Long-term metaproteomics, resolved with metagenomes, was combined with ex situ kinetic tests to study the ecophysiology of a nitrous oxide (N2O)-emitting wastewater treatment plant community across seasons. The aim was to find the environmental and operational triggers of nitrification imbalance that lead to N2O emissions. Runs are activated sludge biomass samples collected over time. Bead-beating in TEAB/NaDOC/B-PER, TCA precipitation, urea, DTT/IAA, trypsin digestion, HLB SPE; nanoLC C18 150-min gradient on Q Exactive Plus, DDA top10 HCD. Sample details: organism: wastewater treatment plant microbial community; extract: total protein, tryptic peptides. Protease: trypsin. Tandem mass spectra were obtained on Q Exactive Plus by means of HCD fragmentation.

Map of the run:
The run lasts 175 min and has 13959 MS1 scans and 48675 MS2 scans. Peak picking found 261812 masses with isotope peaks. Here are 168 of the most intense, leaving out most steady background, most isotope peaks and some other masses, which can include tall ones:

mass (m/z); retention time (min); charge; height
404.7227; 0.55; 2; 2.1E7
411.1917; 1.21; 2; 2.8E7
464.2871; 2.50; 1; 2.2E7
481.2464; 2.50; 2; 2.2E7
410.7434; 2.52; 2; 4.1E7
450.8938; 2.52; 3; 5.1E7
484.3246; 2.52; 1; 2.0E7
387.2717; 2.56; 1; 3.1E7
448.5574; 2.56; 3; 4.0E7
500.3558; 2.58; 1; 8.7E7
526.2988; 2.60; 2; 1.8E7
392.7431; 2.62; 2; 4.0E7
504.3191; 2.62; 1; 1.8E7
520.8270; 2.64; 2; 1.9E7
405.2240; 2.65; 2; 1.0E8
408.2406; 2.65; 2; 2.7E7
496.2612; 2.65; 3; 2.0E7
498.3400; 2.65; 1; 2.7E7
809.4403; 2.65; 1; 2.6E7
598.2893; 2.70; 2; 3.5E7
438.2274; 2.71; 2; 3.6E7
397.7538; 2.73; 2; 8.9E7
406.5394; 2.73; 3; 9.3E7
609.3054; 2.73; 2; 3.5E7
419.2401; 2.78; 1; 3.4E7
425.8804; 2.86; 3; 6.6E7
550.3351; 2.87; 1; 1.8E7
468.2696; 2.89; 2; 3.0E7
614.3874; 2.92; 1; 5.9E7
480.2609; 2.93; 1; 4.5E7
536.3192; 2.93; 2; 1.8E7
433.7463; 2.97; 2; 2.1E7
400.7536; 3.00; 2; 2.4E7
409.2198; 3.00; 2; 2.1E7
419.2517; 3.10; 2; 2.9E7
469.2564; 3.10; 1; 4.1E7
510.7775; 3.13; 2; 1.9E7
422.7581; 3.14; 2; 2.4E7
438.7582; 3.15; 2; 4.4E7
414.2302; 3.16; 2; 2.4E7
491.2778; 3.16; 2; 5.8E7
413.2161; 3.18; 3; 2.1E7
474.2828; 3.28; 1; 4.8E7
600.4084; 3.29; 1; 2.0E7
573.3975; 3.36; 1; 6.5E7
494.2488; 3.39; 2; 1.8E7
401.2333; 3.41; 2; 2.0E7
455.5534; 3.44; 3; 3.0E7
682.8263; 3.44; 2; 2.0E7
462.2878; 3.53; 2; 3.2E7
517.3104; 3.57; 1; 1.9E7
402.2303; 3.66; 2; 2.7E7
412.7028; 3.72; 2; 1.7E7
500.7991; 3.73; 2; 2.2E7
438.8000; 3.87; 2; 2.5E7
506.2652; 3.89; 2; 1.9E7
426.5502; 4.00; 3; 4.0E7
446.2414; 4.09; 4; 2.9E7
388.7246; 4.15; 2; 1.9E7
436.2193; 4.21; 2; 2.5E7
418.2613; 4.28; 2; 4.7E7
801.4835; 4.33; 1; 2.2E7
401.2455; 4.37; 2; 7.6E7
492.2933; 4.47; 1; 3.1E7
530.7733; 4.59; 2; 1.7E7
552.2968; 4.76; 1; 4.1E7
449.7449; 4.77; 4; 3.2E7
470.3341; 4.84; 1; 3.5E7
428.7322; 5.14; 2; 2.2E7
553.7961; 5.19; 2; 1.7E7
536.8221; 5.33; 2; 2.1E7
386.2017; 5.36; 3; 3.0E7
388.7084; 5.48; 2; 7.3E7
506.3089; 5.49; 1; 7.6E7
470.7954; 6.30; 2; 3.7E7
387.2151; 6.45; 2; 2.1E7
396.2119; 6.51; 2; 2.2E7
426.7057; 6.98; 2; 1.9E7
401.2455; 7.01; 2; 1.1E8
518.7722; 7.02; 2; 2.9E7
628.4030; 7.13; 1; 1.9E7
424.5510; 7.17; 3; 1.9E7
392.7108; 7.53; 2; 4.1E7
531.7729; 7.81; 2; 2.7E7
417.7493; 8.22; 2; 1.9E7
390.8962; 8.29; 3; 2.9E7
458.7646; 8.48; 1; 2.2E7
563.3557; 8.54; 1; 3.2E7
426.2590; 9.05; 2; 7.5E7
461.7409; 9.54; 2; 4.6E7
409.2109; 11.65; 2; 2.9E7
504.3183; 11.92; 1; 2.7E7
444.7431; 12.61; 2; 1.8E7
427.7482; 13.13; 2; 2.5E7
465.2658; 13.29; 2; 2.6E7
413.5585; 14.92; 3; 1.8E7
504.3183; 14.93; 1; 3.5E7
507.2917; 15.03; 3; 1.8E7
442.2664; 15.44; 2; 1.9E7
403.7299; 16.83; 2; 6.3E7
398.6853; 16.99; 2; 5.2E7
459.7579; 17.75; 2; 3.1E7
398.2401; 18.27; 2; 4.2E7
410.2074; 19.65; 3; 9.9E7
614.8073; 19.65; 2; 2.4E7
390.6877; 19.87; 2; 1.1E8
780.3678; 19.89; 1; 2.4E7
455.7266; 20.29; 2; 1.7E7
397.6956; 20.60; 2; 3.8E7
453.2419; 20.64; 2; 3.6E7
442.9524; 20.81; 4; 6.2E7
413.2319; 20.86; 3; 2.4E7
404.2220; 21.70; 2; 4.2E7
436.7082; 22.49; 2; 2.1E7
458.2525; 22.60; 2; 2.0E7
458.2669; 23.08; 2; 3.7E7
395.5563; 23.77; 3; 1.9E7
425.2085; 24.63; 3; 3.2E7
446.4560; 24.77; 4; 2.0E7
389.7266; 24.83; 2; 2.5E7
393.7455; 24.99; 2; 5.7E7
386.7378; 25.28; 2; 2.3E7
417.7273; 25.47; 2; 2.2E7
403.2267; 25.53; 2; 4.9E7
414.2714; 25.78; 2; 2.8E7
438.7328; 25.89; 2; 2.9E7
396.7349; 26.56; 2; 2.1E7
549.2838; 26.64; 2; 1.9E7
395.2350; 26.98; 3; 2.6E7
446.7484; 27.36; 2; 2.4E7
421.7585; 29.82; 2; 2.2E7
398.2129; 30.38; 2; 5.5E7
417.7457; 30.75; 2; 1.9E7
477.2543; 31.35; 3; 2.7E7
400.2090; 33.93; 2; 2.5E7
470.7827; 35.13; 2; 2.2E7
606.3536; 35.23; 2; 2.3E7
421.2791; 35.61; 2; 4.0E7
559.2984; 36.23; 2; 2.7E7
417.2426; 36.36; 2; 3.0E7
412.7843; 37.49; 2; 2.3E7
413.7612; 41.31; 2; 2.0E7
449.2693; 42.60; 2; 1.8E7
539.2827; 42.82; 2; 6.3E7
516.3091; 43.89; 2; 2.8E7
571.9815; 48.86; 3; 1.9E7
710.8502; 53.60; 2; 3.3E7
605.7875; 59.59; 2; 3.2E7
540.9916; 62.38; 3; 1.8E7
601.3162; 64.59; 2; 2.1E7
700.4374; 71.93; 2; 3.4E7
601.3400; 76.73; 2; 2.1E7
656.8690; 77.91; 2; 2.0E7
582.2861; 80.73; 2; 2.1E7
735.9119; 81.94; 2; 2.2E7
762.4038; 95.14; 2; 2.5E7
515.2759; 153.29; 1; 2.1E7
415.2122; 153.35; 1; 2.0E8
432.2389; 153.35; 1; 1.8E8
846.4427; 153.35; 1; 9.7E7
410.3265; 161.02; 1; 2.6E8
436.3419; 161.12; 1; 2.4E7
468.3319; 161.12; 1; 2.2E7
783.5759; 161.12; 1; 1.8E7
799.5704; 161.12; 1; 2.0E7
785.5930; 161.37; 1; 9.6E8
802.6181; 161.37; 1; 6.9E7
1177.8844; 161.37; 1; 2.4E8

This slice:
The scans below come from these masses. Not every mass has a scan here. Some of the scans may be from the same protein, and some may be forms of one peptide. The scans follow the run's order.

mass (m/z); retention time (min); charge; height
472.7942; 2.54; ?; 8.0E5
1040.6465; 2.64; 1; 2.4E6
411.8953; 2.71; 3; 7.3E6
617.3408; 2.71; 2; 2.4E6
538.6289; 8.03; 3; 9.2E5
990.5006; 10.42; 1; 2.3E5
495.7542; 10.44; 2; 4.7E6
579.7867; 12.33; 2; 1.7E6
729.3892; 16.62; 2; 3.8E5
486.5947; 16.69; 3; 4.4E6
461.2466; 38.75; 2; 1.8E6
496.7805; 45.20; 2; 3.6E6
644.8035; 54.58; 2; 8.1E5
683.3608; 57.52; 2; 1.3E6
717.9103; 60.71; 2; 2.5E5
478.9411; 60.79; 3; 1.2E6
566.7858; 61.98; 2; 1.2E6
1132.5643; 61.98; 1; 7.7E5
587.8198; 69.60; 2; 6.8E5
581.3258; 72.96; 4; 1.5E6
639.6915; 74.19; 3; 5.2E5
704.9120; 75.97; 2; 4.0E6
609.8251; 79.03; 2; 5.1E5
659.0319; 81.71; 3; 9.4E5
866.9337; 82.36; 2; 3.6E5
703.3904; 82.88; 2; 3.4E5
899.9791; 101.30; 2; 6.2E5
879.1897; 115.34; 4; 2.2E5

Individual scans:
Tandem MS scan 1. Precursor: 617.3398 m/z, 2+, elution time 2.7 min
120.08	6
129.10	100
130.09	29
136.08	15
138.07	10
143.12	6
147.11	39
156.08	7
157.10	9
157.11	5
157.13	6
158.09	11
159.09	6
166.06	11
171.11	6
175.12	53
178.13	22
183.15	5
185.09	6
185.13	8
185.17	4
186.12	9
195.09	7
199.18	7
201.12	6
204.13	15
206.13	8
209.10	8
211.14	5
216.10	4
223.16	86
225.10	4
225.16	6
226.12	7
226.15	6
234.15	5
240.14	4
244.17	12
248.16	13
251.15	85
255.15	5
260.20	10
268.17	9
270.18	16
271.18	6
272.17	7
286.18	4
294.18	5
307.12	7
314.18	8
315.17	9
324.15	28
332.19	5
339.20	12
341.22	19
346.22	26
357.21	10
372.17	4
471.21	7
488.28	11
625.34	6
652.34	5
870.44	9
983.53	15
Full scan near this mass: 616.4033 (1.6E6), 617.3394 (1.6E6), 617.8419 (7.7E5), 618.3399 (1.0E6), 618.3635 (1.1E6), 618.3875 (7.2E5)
Annotation: 129.10 = y1-H2O, 130.09 = y1-NH3, 147.11 = y1, 186.12 = y2-H2O, 204.13 = y2, 223.16 = a2, 251.15 = b2, 314.18 = y3-H2O, 315.17 = y3-NH3, 332.19 = y3, 346.22 = b3-H2O, 488.28 = y5, 625.34 = y6, 870.44 = y9, 983.53 = y10
Peptide candidates:
* HLLGTSHGVQGK, 99%

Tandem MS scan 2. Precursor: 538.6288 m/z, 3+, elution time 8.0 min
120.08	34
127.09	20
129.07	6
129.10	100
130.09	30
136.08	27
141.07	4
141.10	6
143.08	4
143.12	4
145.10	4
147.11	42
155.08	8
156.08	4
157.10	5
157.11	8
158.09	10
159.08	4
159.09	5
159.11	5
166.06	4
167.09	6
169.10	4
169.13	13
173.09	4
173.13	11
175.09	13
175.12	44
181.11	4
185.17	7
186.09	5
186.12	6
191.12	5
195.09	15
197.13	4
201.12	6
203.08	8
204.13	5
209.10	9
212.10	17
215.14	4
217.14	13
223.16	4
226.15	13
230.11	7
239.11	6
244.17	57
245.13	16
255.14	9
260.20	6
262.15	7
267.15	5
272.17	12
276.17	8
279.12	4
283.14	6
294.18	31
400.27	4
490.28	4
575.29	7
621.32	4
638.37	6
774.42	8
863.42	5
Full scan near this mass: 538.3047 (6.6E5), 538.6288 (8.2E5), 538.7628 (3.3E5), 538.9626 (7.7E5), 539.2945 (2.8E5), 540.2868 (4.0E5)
Annotation: 136.08 = Y immonium, 157.11 = y1-H2O, 158.09 = y1-NH3, 175.12 = y1, 255.14 = y2-NH3, 272.17 = y2, 400.27 = y3, 490.28 = b4, 621.32 = b5, 638.37 = y5, 863.42 = b8
Peptide candidates:
* RYVAMGGQITHKPR, 99%

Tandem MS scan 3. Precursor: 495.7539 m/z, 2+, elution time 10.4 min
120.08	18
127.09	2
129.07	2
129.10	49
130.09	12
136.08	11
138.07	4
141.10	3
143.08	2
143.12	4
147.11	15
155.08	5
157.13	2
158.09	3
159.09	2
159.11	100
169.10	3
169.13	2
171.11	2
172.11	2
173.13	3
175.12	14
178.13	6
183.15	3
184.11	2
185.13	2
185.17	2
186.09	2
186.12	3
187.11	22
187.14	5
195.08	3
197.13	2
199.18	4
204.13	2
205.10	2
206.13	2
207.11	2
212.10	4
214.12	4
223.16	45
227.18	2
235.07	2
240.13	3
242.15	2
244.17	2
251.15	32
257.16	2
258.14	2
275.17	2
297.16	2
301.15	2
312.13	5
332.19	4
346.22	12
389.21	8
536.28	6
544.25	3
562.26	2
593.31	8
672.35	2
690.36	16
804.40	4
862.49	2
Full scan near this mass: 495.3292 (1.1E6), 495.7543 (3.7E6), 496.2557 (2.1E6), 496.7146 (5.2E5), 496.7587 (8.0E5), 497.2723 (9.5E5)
Annotation: 120.08 = F immonium, 127.09 = int(PG-CO), 129.10 = y1-H2O, 130.09 = y1-NH3, 147.11 = y1, 155.08 = int(PG), 158.09 = int(GQ-CO), 159.11 = a2, 169.10 = b2-H2O, 184.11 = int(NP-CO), 186.09 = int(GQ), 186.12 = int(VN-CO), 187.11 = b2, 205.10 = int(GF), 212.10 = int(NP), 214.12 = int(VN), 257.16 = y2-H2O, 258.14 = y2-NH3, 275.17 = y2, 297.16 = y6++, 301.15 = b3, 332.19 = y3, 389.21 = y4, 536.28 = y5, 544.25 = int(PGFGGQ), 593.31 = y6, 690.36 = y7, 804.40 = y8
Peptide candidates:
* SVNPGFGGQK, 99%

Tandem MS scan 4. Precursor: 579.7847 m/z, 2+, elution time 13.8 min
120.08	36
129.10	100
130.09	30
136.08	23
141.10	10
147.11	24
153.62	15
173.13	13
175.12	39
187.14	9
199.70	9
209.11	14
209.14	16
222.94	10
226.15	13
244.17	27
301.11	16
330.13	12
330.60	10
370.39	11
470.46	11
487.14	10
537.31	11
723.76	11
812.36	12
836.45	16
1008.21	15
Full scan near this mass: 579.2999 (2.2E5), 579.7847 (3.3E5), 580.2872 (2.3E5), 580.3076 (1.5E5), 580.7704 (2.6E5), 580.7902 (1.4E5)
Annotation: no ion series assigned
Peptide candidates: no peptide assigned

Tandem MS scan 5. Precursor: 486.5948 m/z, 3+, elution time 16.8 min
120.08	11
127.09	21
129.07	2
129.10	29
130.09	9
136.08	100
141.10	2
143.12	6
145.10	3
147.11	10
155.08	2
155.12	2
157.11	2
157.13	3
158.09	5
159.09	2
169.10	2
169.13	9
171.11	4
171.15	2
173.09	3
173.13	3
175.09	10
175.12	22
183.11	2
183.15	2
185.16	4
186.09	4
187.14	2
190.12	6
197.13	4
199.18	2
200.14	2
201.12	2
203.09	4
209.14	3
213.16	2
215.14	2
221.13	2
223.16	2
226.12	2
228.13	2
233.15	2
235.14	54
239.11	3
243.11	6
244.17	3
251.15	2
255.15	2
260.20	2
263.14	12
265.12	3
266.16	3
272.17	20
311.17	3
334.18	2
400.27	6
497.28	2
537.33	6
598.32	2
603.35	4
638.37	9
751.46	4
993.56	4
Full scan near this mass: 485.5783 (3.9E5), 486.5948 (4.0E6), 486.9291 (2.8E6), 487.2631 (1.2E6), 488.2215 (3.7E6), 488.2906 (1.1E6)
Compared with scan 2, this peptide measures about 156.10 Da lighter. Recurring here: scan 2's y1, y2, y3 and y5.
Annotation: 136.08 = Y immonium, 143.12 = int(VA-CO), 157.11 = y1-H2O, 158.09 = y1-NH3, 171.11 = int(VA), 175.09 = int(AM-CO), 175.12 = y1, 186.09 = int(GQ), 187.14 = int(IT-CO), 197.13 = int(IT-H2O), 203.09 = int(AM), 215.14 = int(IT), 235.14 = a2, 239.11 = int(TH), 243.11 = int(GGQ), 255.15 = y2-NH3, 263.14 = b2, 266.16 = int(HK), 272.17 = y2, 400.27 = y3, 497.28 = y9++, 537.33 = y4, 598.32 = y11++, 638.37 = y5, 751.46 = y6, 993.56 = y9
Peptide candidates:
* YVAMGGQITHKPR, 99%

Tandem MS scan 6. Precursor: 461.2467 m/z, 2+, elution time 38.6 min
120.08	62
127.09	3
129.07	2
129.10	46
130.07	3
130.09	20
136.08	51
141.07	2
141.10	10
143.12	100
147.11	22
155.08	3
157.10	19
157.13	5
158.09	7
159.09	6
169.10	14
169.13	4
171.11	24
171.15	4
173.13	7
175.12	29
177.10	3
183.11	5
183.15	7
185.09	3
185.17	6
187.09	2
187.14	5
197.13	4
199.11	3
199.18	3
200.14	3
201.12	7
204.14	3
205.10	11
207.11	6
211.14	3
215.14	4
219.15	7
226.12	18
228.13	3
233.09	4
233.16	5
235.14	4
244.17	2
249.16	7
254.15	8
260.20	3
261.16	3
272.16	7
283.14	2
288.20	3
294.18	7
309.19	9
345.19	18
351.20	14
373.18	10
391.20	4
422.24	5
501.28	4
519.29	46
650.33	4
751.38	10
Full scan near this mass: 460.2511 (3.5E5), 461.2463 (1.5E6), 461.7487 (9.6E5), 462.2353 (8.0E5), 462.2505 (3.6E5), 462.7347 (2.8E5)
Annotation: 120.08 = F immonium, 129.07 = int(AG), 129.10 = y1-H2O, 130.09 = y1-NH3, 141.10 = int(PA-CO), 143.12 = a2, 147.11 = y1, 169.10 = int(PA), 171.11 = b2, 173.13 = int(VT-CO), 183.11 = int(VT-H2O), 201.12 = int(VT), 205.10 = int(TM-CO), 226.12 = int(PAG), 233.09 = int(TM), 244.17 = a3, 254.15 = b3-H2O, 272.16 = b3, 294.18 = y2, 351.20 = y3, 373.18 = int(PAGF), 422.24 = y4, 519.29 = y5, 650.33 = y6, 751.38 = y7
Peptide candidates:
* AVTMPAGFK, 98%

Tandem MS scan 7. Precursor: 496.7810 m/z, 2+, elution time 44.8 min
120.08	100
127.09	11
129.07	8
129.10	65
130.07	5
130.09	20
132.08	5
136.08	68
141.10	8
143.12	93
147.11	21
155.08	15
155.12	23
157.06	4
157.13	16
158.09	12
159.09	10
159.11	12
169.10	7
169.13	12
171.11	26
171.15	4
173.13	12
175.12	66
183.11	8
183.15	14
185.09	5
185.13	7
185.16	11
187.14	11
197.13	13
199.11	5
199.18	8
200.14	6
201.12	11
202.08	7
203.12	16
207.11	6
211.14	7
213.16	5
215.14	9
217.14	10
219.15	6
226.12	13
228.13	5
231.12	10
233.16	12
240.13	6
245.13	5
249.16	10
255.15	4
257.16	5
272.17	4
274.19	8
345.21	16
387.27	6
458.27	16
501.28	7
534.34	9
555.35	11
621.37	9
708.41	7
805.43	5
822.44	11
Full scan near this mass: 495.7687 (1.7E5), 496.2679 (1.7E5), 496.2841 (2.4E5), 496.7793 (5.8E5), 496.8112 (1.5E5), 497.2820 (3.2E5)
Annotation: 120.08 = F immonium, 143.12 = a2, 158.09 = y1-NH3, 171.11 = b2, 175.12 = y1, 257.16 = a3, 274.19 = y2, 387.27 = y3, 534.34 = y4, 621.37 = y5, 708.41 = y6, 805.43 = y7-NH3, 822.44 = y7
Peptide candidates:
* GLNSSFIVR, 99%

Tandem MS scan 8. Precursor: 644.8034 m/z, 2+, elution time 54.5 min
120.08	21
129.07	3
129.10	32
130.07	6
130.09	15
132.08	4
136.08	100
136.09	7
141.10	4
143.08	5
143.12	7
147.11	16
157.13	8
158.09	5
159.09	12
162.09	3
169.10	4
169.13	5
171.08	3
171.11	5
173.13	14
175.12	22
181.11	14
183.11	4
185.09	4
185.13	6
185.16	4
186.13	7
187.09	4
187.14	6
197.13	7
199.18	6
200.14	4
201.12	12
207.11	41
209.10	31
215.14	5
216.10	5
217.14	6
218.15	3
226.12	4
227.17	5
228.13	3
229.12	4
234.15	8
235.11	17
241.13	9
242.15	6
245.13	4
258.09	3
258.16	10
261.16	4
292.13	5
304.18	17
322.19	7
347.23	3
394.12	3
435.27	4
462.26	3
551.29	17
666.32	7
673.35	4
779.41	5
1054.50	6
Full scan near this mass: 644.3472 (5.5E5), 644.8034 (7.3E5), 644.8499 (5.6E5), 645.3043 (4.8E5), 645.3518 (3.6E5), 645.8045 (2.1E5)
Annotation: 136.08 = Y immonium, 158.09 = y1-NH3, 175.12 = y1, 207.11 = a2, 216.10 = int(AGS), 235.11 = b2, 292.13 = b3, 551.29 = y4, 666.32 = y5, 779.41 = y6, 1054.50 = y9
Peptide candidates:
* YAGSMIDYNVR, 99%

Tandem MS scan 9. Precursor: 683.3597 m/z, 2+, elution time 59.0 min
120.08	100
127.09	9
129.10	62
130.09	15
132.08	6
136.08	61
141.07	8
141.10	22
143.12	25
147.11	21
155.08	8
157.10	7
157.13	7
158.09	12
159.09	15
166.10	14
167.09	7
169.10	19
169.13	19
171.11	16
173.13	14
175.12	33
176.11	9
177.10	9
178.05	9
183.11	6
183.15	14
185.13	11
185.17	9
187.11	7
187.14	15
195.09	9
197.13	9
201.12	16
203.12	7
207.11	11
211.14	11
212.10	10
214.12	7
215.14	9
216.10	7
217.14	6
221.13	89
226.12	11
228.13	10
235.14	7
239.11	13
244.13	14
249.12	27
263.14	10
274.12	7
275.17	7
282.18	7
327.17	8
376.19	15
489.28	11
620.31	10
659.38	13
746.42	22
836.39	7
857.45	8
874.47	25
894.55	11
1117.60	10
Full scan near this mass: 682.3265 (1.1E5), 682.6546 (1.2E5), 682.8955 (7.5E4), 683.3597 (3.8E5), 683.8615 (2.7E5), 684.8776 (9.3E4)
Annotation: 120.08 = F immonium, 158.09 = y1-NH3, 175.12 = y1, 221.13 = a2, 226.12 = int(SGV-H2O), 228.13 = int(LGG), 244.13 = int(SGV), 249.12 = b2, 376.19 = y4, 489.28 = y5, 659.38 = y7, 746.42 = y8, 857.45 = y9-NH3, 874.47 = y9, 1117.60 = y12
Peptide candidates:
* TFSGVQSGILGGSR, 99%

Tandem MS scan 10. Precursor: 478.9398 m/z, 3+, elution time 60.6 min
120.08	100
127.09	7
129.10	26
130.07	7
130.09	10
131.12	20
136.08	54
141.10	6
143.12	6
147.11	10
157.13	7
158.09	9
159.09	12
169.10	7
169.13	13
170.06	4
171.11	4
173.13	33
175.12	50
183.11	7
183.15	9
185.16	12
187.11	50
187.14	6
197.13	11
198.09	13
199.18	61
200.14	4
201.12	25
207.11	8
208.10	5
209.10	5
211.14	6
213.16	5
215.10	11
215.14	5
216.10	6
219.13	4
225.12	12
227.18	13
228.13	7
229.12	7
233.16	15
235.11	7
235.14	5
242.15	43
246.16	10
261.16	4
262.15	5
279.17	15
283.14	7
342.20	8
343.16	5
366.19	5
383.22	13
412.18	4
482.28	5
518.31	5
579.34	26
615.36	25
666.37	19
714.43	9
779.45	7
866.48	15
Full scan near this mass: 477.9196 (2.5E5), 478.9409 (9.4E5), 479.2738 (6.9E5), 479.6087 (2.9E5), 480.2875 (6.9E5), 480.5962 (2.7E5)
Annotation: 158.09 = y1-NH3, 175.12 = y1, 199.18 = a2, 227.18 = b2, 246.16 = y2, 342.20 = b3, 343.16 = int(DVQ), 366.19 = y3-NH3, 383.22 = y3, 482.28 = y4, 579.34 = y5, 666.37 = y6, 779.45 = y7, 866.48 = y8
Peptide candidates:
* IIDVQSLSPVHAR, 99%

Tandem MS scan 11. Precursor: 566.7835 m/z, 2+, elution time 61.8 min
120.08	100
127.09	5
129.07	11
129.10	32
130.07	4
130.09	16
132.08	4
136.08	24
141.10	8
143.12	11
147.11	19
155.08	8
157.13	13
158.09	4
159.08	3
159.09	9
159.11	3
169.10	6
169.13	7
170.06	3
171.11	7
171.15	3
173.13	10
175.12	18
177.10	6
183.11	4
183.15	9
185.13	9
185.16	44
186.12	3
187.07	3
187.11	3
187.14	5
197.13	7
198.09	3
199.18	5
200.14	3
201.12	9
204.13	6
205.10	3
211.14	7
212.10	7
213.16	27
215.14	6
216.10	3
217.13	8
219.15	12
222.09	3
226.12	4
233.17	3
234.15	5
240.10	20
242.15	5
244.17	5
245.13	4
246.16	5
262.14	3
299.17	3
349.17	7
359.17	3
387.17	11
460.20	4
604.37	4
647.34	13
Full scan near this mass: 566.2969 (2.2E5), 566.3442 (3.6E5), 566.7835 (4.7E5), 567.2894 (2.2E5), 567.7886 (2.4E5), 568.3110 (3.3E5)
Annotation: 120.08 = F immonium, 129.10 = y1-H2O, 130.09 = y1-NH3, 147.11 = y1, 212.10 = a2, 222.09 = b2-H2O, 240.10 = b2, 262.14 = y2, 299.17 = int(GLQ), 349.17 = y3, 387.17 = b3, 460.20 = y4-NH3, 647.34 = y6
Peptide candidates:
* [Gln->pyro-Glu]-QQFVGLQSDK, 98%

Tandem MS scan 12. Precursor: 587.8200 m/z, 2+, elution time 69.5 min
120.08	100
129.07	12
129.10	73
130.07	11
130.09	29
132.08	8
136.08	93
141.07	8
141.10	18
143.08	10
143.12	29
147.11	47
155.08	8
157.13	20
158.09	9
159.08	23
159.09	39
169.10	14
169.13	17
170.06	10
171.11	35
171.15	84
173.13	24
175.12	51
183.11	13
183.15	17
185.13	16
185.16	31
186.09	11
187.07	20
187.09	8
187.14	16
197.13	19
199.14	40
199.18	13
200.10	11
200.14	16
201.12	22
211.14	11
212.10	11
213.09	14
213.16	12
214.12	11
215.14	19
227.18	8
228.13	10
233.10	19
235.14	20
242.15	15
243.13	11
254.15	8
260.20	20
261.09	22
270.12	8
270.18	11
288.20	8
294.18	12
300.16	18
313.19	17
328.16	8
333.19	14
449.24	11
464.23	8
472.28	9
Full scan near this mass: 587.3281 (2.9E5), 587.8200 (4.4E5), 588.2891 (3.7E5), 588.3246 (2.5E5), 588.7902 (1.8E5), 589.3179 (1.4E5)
Annotation: 129.10 = y1-H2O, 130.09 = y1-NH3, 147.11 = y1, 159.09 = W immonium, 171.15 = a2, 199.14 = b2, 214.12 = int(AAA), 242.15 = int(VAA), 270.18 = b3, 300.16 = int(VAE), 313.19 = int(VAAA), 333.19 = y2, 464.23 = y3
Peptide candidates:
* VVAAAVAEMWK, 95%

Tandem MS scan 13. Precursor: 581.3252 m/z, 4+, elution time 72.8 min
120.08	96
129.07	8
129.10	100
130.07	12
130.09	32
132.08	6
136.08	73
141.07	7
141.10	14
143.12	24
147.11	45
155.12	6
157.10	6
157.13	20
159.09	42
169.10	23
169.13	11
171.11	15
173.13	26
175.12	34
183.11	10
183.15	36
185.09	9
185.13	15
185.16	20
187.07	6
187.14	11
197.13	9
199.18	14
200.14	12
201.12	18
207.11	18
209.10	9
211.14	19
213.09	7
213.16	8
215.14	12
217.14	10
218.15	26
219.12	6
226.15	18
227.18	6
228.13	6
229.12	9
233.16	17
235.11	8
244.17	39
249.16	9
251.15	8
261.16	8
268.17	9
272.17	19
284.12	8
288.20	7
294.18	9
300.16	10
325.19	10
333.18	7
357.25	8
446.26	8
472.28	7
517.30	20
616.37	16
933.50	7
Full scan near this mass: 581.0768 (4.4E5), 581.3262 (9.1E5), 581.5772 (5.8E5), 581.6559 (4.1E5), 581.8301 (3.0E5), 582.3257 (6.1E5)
Annotation: 129.10 = y1-H2O, 130.09 = y1-NH3, 147.11 = y1, 159.09 = W immonium, 226.15 = b2, 244.17 = y2, 357.25 = y3, 472.28 = y4
Peptide candidates:
* KPAVHATPLNHVGLWIDDLPK with an M+1 precursor, 70%

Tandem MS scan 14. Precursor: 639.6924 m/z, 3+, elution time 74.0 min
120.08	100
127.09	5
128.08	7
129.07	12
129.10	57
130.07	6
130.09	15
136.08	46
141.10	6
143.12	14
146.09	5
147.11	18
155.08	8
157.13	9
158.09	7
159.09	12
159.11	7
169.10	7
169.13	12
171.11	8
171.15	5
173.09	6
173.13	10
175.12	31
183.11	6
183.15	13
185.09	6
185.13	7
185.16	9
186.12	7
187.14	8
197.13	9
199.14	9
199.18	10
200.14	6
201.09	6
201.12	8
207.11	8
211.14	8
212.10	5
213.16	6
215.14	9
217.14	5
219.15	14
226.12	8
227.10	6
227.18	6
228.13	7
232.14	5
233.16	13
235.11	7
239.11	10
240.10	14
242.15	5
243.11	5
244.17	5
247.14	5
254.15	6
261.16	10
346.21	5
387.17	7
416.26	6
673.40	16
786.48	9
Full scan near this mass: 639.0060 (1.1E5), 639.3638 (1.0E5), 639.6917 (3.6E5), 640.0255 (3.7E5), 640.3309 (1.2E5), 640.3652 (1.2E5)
Annotation: 120.08 = F immonium, 158.09 = y1-NH3, 175.12 = y1, 232.14 = y2, 239.11 = b2-H2O, 240.10 = b2-NH3, 242.15 = int(ALG), 387.17 = b3-NH3, 416.26 = y4, 673.40 = y7, 786.48 = y8
Peptide candidates:
* QQFVGLQSDKLGTVALGR, 90%

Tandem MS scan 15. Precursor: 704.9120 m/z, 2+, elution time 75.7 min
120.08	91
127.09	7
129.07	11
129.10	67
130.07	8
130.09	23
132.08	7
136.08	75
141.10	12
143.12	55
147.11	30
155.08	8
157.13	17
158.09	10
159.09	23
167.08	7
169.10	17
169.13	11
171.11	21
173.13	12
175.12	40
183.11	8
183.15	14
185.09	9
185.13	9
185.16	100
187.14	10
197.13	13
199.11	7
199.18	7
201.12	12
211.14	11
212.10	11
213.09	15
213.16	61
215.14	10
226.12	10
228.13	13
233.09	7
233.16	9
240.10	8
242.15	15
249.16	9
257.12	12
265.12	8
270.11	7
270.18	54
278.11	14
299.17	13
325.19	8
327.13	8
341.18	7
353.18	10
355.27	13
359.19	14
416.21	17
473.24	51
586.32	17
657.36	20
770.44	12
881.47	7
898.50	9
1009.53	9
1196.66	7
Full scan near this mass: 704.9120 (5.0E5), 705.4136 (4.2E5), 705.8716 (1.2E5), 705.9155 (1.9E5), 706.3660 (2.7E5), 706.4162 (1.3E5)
Annotation: 129.10 = y1-H2O, 130.09 = y1-NH3, 147.11 = y1, 185.16 = a2, 212.10 = int(GGP), 213.16 = b2, 228.13 = int(IGG), 242.15 = int(AIG), 270.11 = int(GPD), 270.18 = b3, 299.17 = int(GIQ), 325.19 = int(IGGP), 327.13 = int(GGPD), 341.18 = y3-H2O, 359.19 = y3, 416.21 = y4, 473.24 = y5, 586.32 = y6, 657.36 = y7, 770.44 = y8, 881.47 = y9-NH3, 898.50 = y9, 1009.53 = y10-NH3, 1196.66 = y12
Peptide candidates:
* VLGIQQIAIGGPDK, 99%

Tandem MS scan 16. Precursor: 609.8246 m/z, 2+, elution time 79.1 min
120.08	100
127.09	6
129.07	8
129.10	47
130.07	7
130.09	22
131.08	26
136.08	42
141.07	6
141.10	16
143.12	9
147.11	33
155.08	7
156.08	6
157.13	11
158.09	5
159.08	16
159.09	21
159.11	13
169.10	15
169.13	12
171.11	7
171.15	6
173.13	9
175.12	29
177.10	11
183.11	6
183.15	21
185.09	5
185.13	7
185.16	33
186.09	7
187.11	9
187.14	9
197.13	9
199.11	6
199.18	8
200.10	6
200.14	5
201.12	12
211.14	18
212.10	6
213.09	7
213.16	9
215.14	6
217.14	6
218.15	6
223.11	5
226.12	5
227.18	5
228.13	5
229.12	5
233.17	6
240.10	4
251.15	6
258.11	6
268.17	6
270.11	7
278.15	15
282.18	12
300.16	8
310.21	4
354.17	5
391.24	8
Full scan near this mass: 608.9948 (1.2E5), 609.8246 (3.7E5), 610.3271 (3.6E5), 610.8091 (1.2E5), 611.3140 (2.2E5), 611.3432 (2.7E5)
Annotation: 129.10 = y1-H2O, 130.09 = y1-NH3, 131.08 = a2, 141.07 = b2-H2O, 147.11 = y1, 159.08 = b2, 270.11 = b3-NH3, 278.15 = y2, 391.24 = y3
Peptide candidates:
* SAQELADIIMK, 90%

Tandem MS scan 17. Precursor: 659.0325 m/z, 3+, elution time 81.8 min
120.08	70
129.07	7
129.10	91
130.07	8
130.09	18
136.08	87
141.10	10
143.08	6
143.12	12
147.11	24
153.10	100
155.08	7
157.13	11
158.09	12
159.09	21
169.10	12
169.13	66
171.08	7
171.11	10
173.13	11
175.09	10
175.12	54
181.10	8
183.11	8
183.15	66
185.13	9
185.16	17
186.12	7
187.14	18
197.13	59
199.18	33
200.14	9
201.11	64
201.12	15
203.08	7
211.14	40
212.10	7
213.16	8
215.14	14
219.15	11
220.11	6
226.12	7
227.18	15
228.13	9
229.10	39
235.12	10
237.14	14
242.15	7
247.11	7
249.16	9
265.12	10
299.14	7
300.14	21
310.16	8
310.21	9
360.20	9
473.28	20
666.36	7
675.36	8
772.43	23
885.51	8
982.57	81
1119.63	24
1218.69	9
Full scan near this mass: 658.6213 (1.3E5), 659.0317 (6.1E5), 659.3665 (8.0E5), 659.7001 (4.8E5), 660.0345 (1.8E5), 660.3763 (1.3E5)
Annotation: 158.09 = y1-NH3, 169.13 = a2, 175.12 = y1, 197.13 = b2, 242.15 = int(LGA), 300.14 = int(PMA), 310.16 = b3-H2O, 360.20 = y4, 473.28 = y5, 772.43 = y8, 885.51 = y9, 982.57 = y10, 1119.63 = y11, 1218.69 = y12
Peptide candidates:
* VPMAGSTIVHPIIGELGAGR, 90%

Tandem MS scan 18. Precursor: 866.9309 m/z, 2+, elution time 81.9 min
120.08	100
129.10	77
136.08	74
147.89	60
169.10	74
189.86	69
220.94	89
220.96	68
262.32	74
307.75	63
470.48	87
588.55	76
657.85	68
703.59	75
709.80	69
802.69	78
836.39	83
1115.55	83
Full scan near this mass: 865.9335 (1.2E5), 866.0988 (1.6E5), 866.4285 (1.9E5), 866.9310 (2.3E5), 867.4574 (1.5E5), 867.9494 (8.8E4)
Annotation: no ion series assigned
Peptide candidates: unassigned

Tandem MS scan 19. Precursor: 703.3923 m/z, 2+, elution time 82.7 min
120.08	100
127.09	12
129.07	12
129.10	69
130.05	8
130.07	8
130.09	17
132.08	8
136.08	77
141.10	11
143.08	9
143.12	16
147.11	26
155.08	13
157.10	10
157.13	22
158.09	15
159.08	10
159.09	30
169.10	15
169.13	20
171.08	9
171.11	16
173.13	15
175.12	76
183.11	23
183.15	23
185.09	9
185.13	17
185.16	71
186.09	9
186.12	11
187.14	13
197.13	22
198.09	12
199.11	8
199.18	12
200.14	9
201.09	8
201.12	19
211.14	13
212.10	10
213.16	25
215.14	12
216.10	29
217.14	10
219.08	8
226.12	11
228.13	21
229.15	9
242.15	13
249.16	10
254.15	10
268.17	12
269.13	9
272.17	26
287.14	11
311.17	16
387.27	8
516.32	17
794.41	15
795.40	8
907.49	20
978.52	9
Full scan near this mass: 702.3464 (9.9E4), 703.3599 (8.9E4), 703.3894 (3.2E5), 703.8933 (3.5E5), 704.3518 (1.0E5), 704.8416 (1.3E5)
Annotation: 136.08 = Y immonium, 158.09 = y1-NH3, 175.12 = y1, 185.16 = a2, 213.16 = b2, 269.13 = int(NTA-H2O), 287.14 = int(NTA), 387.27 = y3, 516.32 = y4, 794.41 = y6, 907.49 = y7, 978.52 = y8
Peptide candidates:
* VLNTAIYDEVLR, 90%

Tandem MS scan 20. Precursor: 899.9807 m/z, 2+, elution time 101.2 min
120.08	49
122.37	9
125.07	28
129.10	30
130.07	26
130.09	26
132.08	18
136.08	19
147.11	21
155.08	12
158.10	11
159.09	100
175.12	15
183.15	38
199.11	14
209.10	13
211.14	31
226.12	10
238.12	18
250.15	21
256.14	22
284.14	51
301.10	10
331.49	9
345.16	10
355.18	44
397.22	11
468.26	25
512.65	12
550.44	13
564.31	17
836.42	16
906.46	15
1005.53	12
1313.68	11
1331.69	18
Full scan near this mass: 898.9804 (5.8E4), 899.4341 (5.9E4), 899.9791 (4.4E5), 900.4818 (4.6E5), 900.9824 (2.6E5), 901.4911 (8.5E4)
Annotation: 120.08 = F immonium, 129.10 = y1-H2O, 130.09 = y1-NH3, 147.11 = y1, 159.09 = W immonium, 183.15 = a2, 199.11 = int(PT), 211.14 = b2, 256.14 = int(PW-CO), 284.14 = int(PW), 355.18 = int(PWA), 397.22 = b3, 468.26 = b4, 564.31 = y5, 906.46 = y8, 1005.53 = y9, 1313.68 = y12-H2O, 1331.69 = y12
Peptide candidates:
* LPWAPTQVNVENFGVK, 90%

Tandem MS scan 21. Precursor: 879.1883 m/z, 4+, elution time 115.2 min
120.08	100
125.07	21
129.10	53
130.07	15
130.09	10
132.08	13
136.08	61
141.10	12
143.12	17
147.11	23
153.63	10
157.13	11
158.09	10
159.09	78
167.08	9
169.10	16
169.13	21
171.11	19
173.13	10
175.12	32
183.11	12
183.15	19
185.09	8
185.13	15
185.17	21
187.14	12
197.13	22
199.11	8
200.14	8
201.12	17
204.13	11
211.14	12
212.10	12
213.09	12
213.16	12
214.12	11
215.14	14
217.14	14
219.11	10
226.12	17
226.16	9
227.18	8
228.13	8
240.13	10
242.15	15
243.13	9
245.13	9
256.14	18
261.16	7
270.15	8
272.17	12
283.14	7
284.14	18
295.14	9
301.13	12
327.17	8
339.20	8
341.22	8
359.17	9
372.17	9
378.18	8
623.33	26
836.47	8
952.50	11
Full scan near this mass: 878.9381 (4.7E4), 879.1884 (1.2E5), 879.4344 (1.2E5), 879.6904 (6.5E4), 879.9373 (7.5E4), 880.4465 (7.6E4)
Annotation: 120.08 = F immonium, 129.10 = y1-H2O, 130.09 = y1-NH3, 147.11 = y1, 159.09 = W immonium, 204.13 = y2, 242.15 = b3, 283.14 = int(PNA), 341.22 = int(GLAV), 359.17 = int(PFN), 372.17 = int(WNA), 623.33 = y6, 952.50 = y9
Peptide candidates:
* AGIWNAVPWSGAGLAVHTGEDPFNLTLDPNAHGK with an M+1 precursor, 30%
* AGIWN[Deamidated]AVPWSGAGLAVHTGEDPFNLTLDPNAHGK, 15%
* AGIWNAVPWSGAGLAVHTGEDPFN[Deamidated]LTLDPNAHGK, 10%

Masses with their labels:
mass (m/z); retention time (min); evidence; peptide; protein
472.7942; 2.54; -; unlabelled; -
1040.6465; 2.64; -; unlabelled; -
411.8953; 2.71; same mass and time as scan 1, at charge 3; HLLGTSHGVQGK; a variant or close relative of nitrate reductase (quinone) (A0A5S4EMW6)
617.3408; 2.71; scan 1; HLLGTSHGVQGK; a variant or close relative of nitrate reductase (quinone) (A0A5S4EMW6)
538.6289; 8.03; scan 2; RYVAMGGQITHKPR; Putative Cytochrome c (Modular protein) (D8PI95)
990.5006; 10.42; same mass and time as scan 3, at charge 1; SVNPGFGGQK; rpe
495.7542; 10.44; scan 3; SVNPGFGGQK; rpe
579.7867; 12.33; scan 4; unlabelled; -
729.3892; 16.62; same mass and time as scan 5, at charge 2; YVAMGGQITHKPR; Putative Cytochrome c (Modular protein) (D8PI95)
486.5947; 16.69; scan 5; YVAMGGQITHKPR; Putative Cytochrome c (Modular protein) (D8PI95)
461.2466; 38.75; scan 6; AVTMPAGFK; Acyl-CoA dehydrogenase (A0ABX1TVH6)
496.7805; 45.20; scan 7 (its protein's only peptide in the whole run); GLNSSFIVR; rplS (rests on one peptide)
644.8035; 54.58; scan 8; YAGSMIDYNVR; nitrate reductase (quinone) (A0A5S4EMW6)
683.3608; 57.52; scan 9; TFSGVQSGILGGSR; Porin (A0ABX1TRQ4)
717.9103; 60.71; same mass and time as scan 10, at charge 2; IIDVQSLSPVHAR; rpoA
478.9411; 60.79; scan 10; IIDVQSLSPVHAR; rpoA
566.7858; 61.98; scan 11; [Gln->pyro-Glu]-QQFVGLQSDK; Porin (A0ABX1TRQ4)
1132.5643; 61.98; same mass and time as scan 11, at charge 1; [Gln->pyro-Glu]-QQFVGLQSDK; Porin (A0ABX1TRQ4)
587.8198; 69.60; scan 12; VVAAAVAEMWK; a variant or close relative of Acyl-CoA dehydrogenase (A0ABX1TVH6)
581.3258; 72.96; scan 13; KPAVHATPLNHVGLWIDDLPK with an M+1 precursor (uncertain); Methylmalonyl-CoA epimerase (A0A5S4ETN7), if the peptide is right
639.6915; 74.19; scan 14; QQFVGLQSDKLGTVALGR; Porin (A0ABX1TRQ4)
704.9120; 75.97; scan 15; VLGIQQIAIGGPDK; Methylmalonyl-CoA epimerase (A0A5S4ETN7)
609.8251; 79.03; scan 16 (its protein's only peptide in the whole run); SAQELADIIMK; pgk (rests on one peptide)
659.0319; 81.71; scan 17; VPMAGSTIVHPIIGELGAGR; rpsE
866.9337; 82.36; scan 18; unlabelled; -
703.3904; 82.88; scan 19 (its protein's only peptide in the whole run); VLNTAIYDEVLR; cysK (rests on one peptide)
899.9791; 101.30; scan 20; LPWAPTQVNVENFGVK; Putative Cytochrome c (Modular protein) (D8PI95)
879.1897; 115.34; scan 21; AGIWNAVPWSGAGLAVHTGEDPFNLTLDPNAHGK with an M+1 precursor (only a guess); nxrA, if the peptide is right

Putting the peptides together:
- Scans 1 and 8: 2 peptides of nitrate reductase (quinone) (ACCUM_4068, A0A5S4EMW6, Candidatus Accumulibacter) or of its close relatives.
- Scans 2, 5 and 20: 3 peptides of Putative Cytochrome c (Modular protein) (NIDE3293, D8PI95, Nitrospira defluvii). These scans cover residues 335-348 and 386-401 of its 594 residues.
- Scans 6 and 12: 2 peptides of Acyl-CoA dehydrogenase (E4Q23_11240, A0ABX1TVH6, Candidatus Accumulibacter) or of its close relatives.
- Scans 9, 11 and 14: 3 peptides of Porin (E4Q23_03640, A0ABX1TRQ4, Candidatus Accumulibacter). These scans cover residues 53-66 and 110-127 of its 396 residues.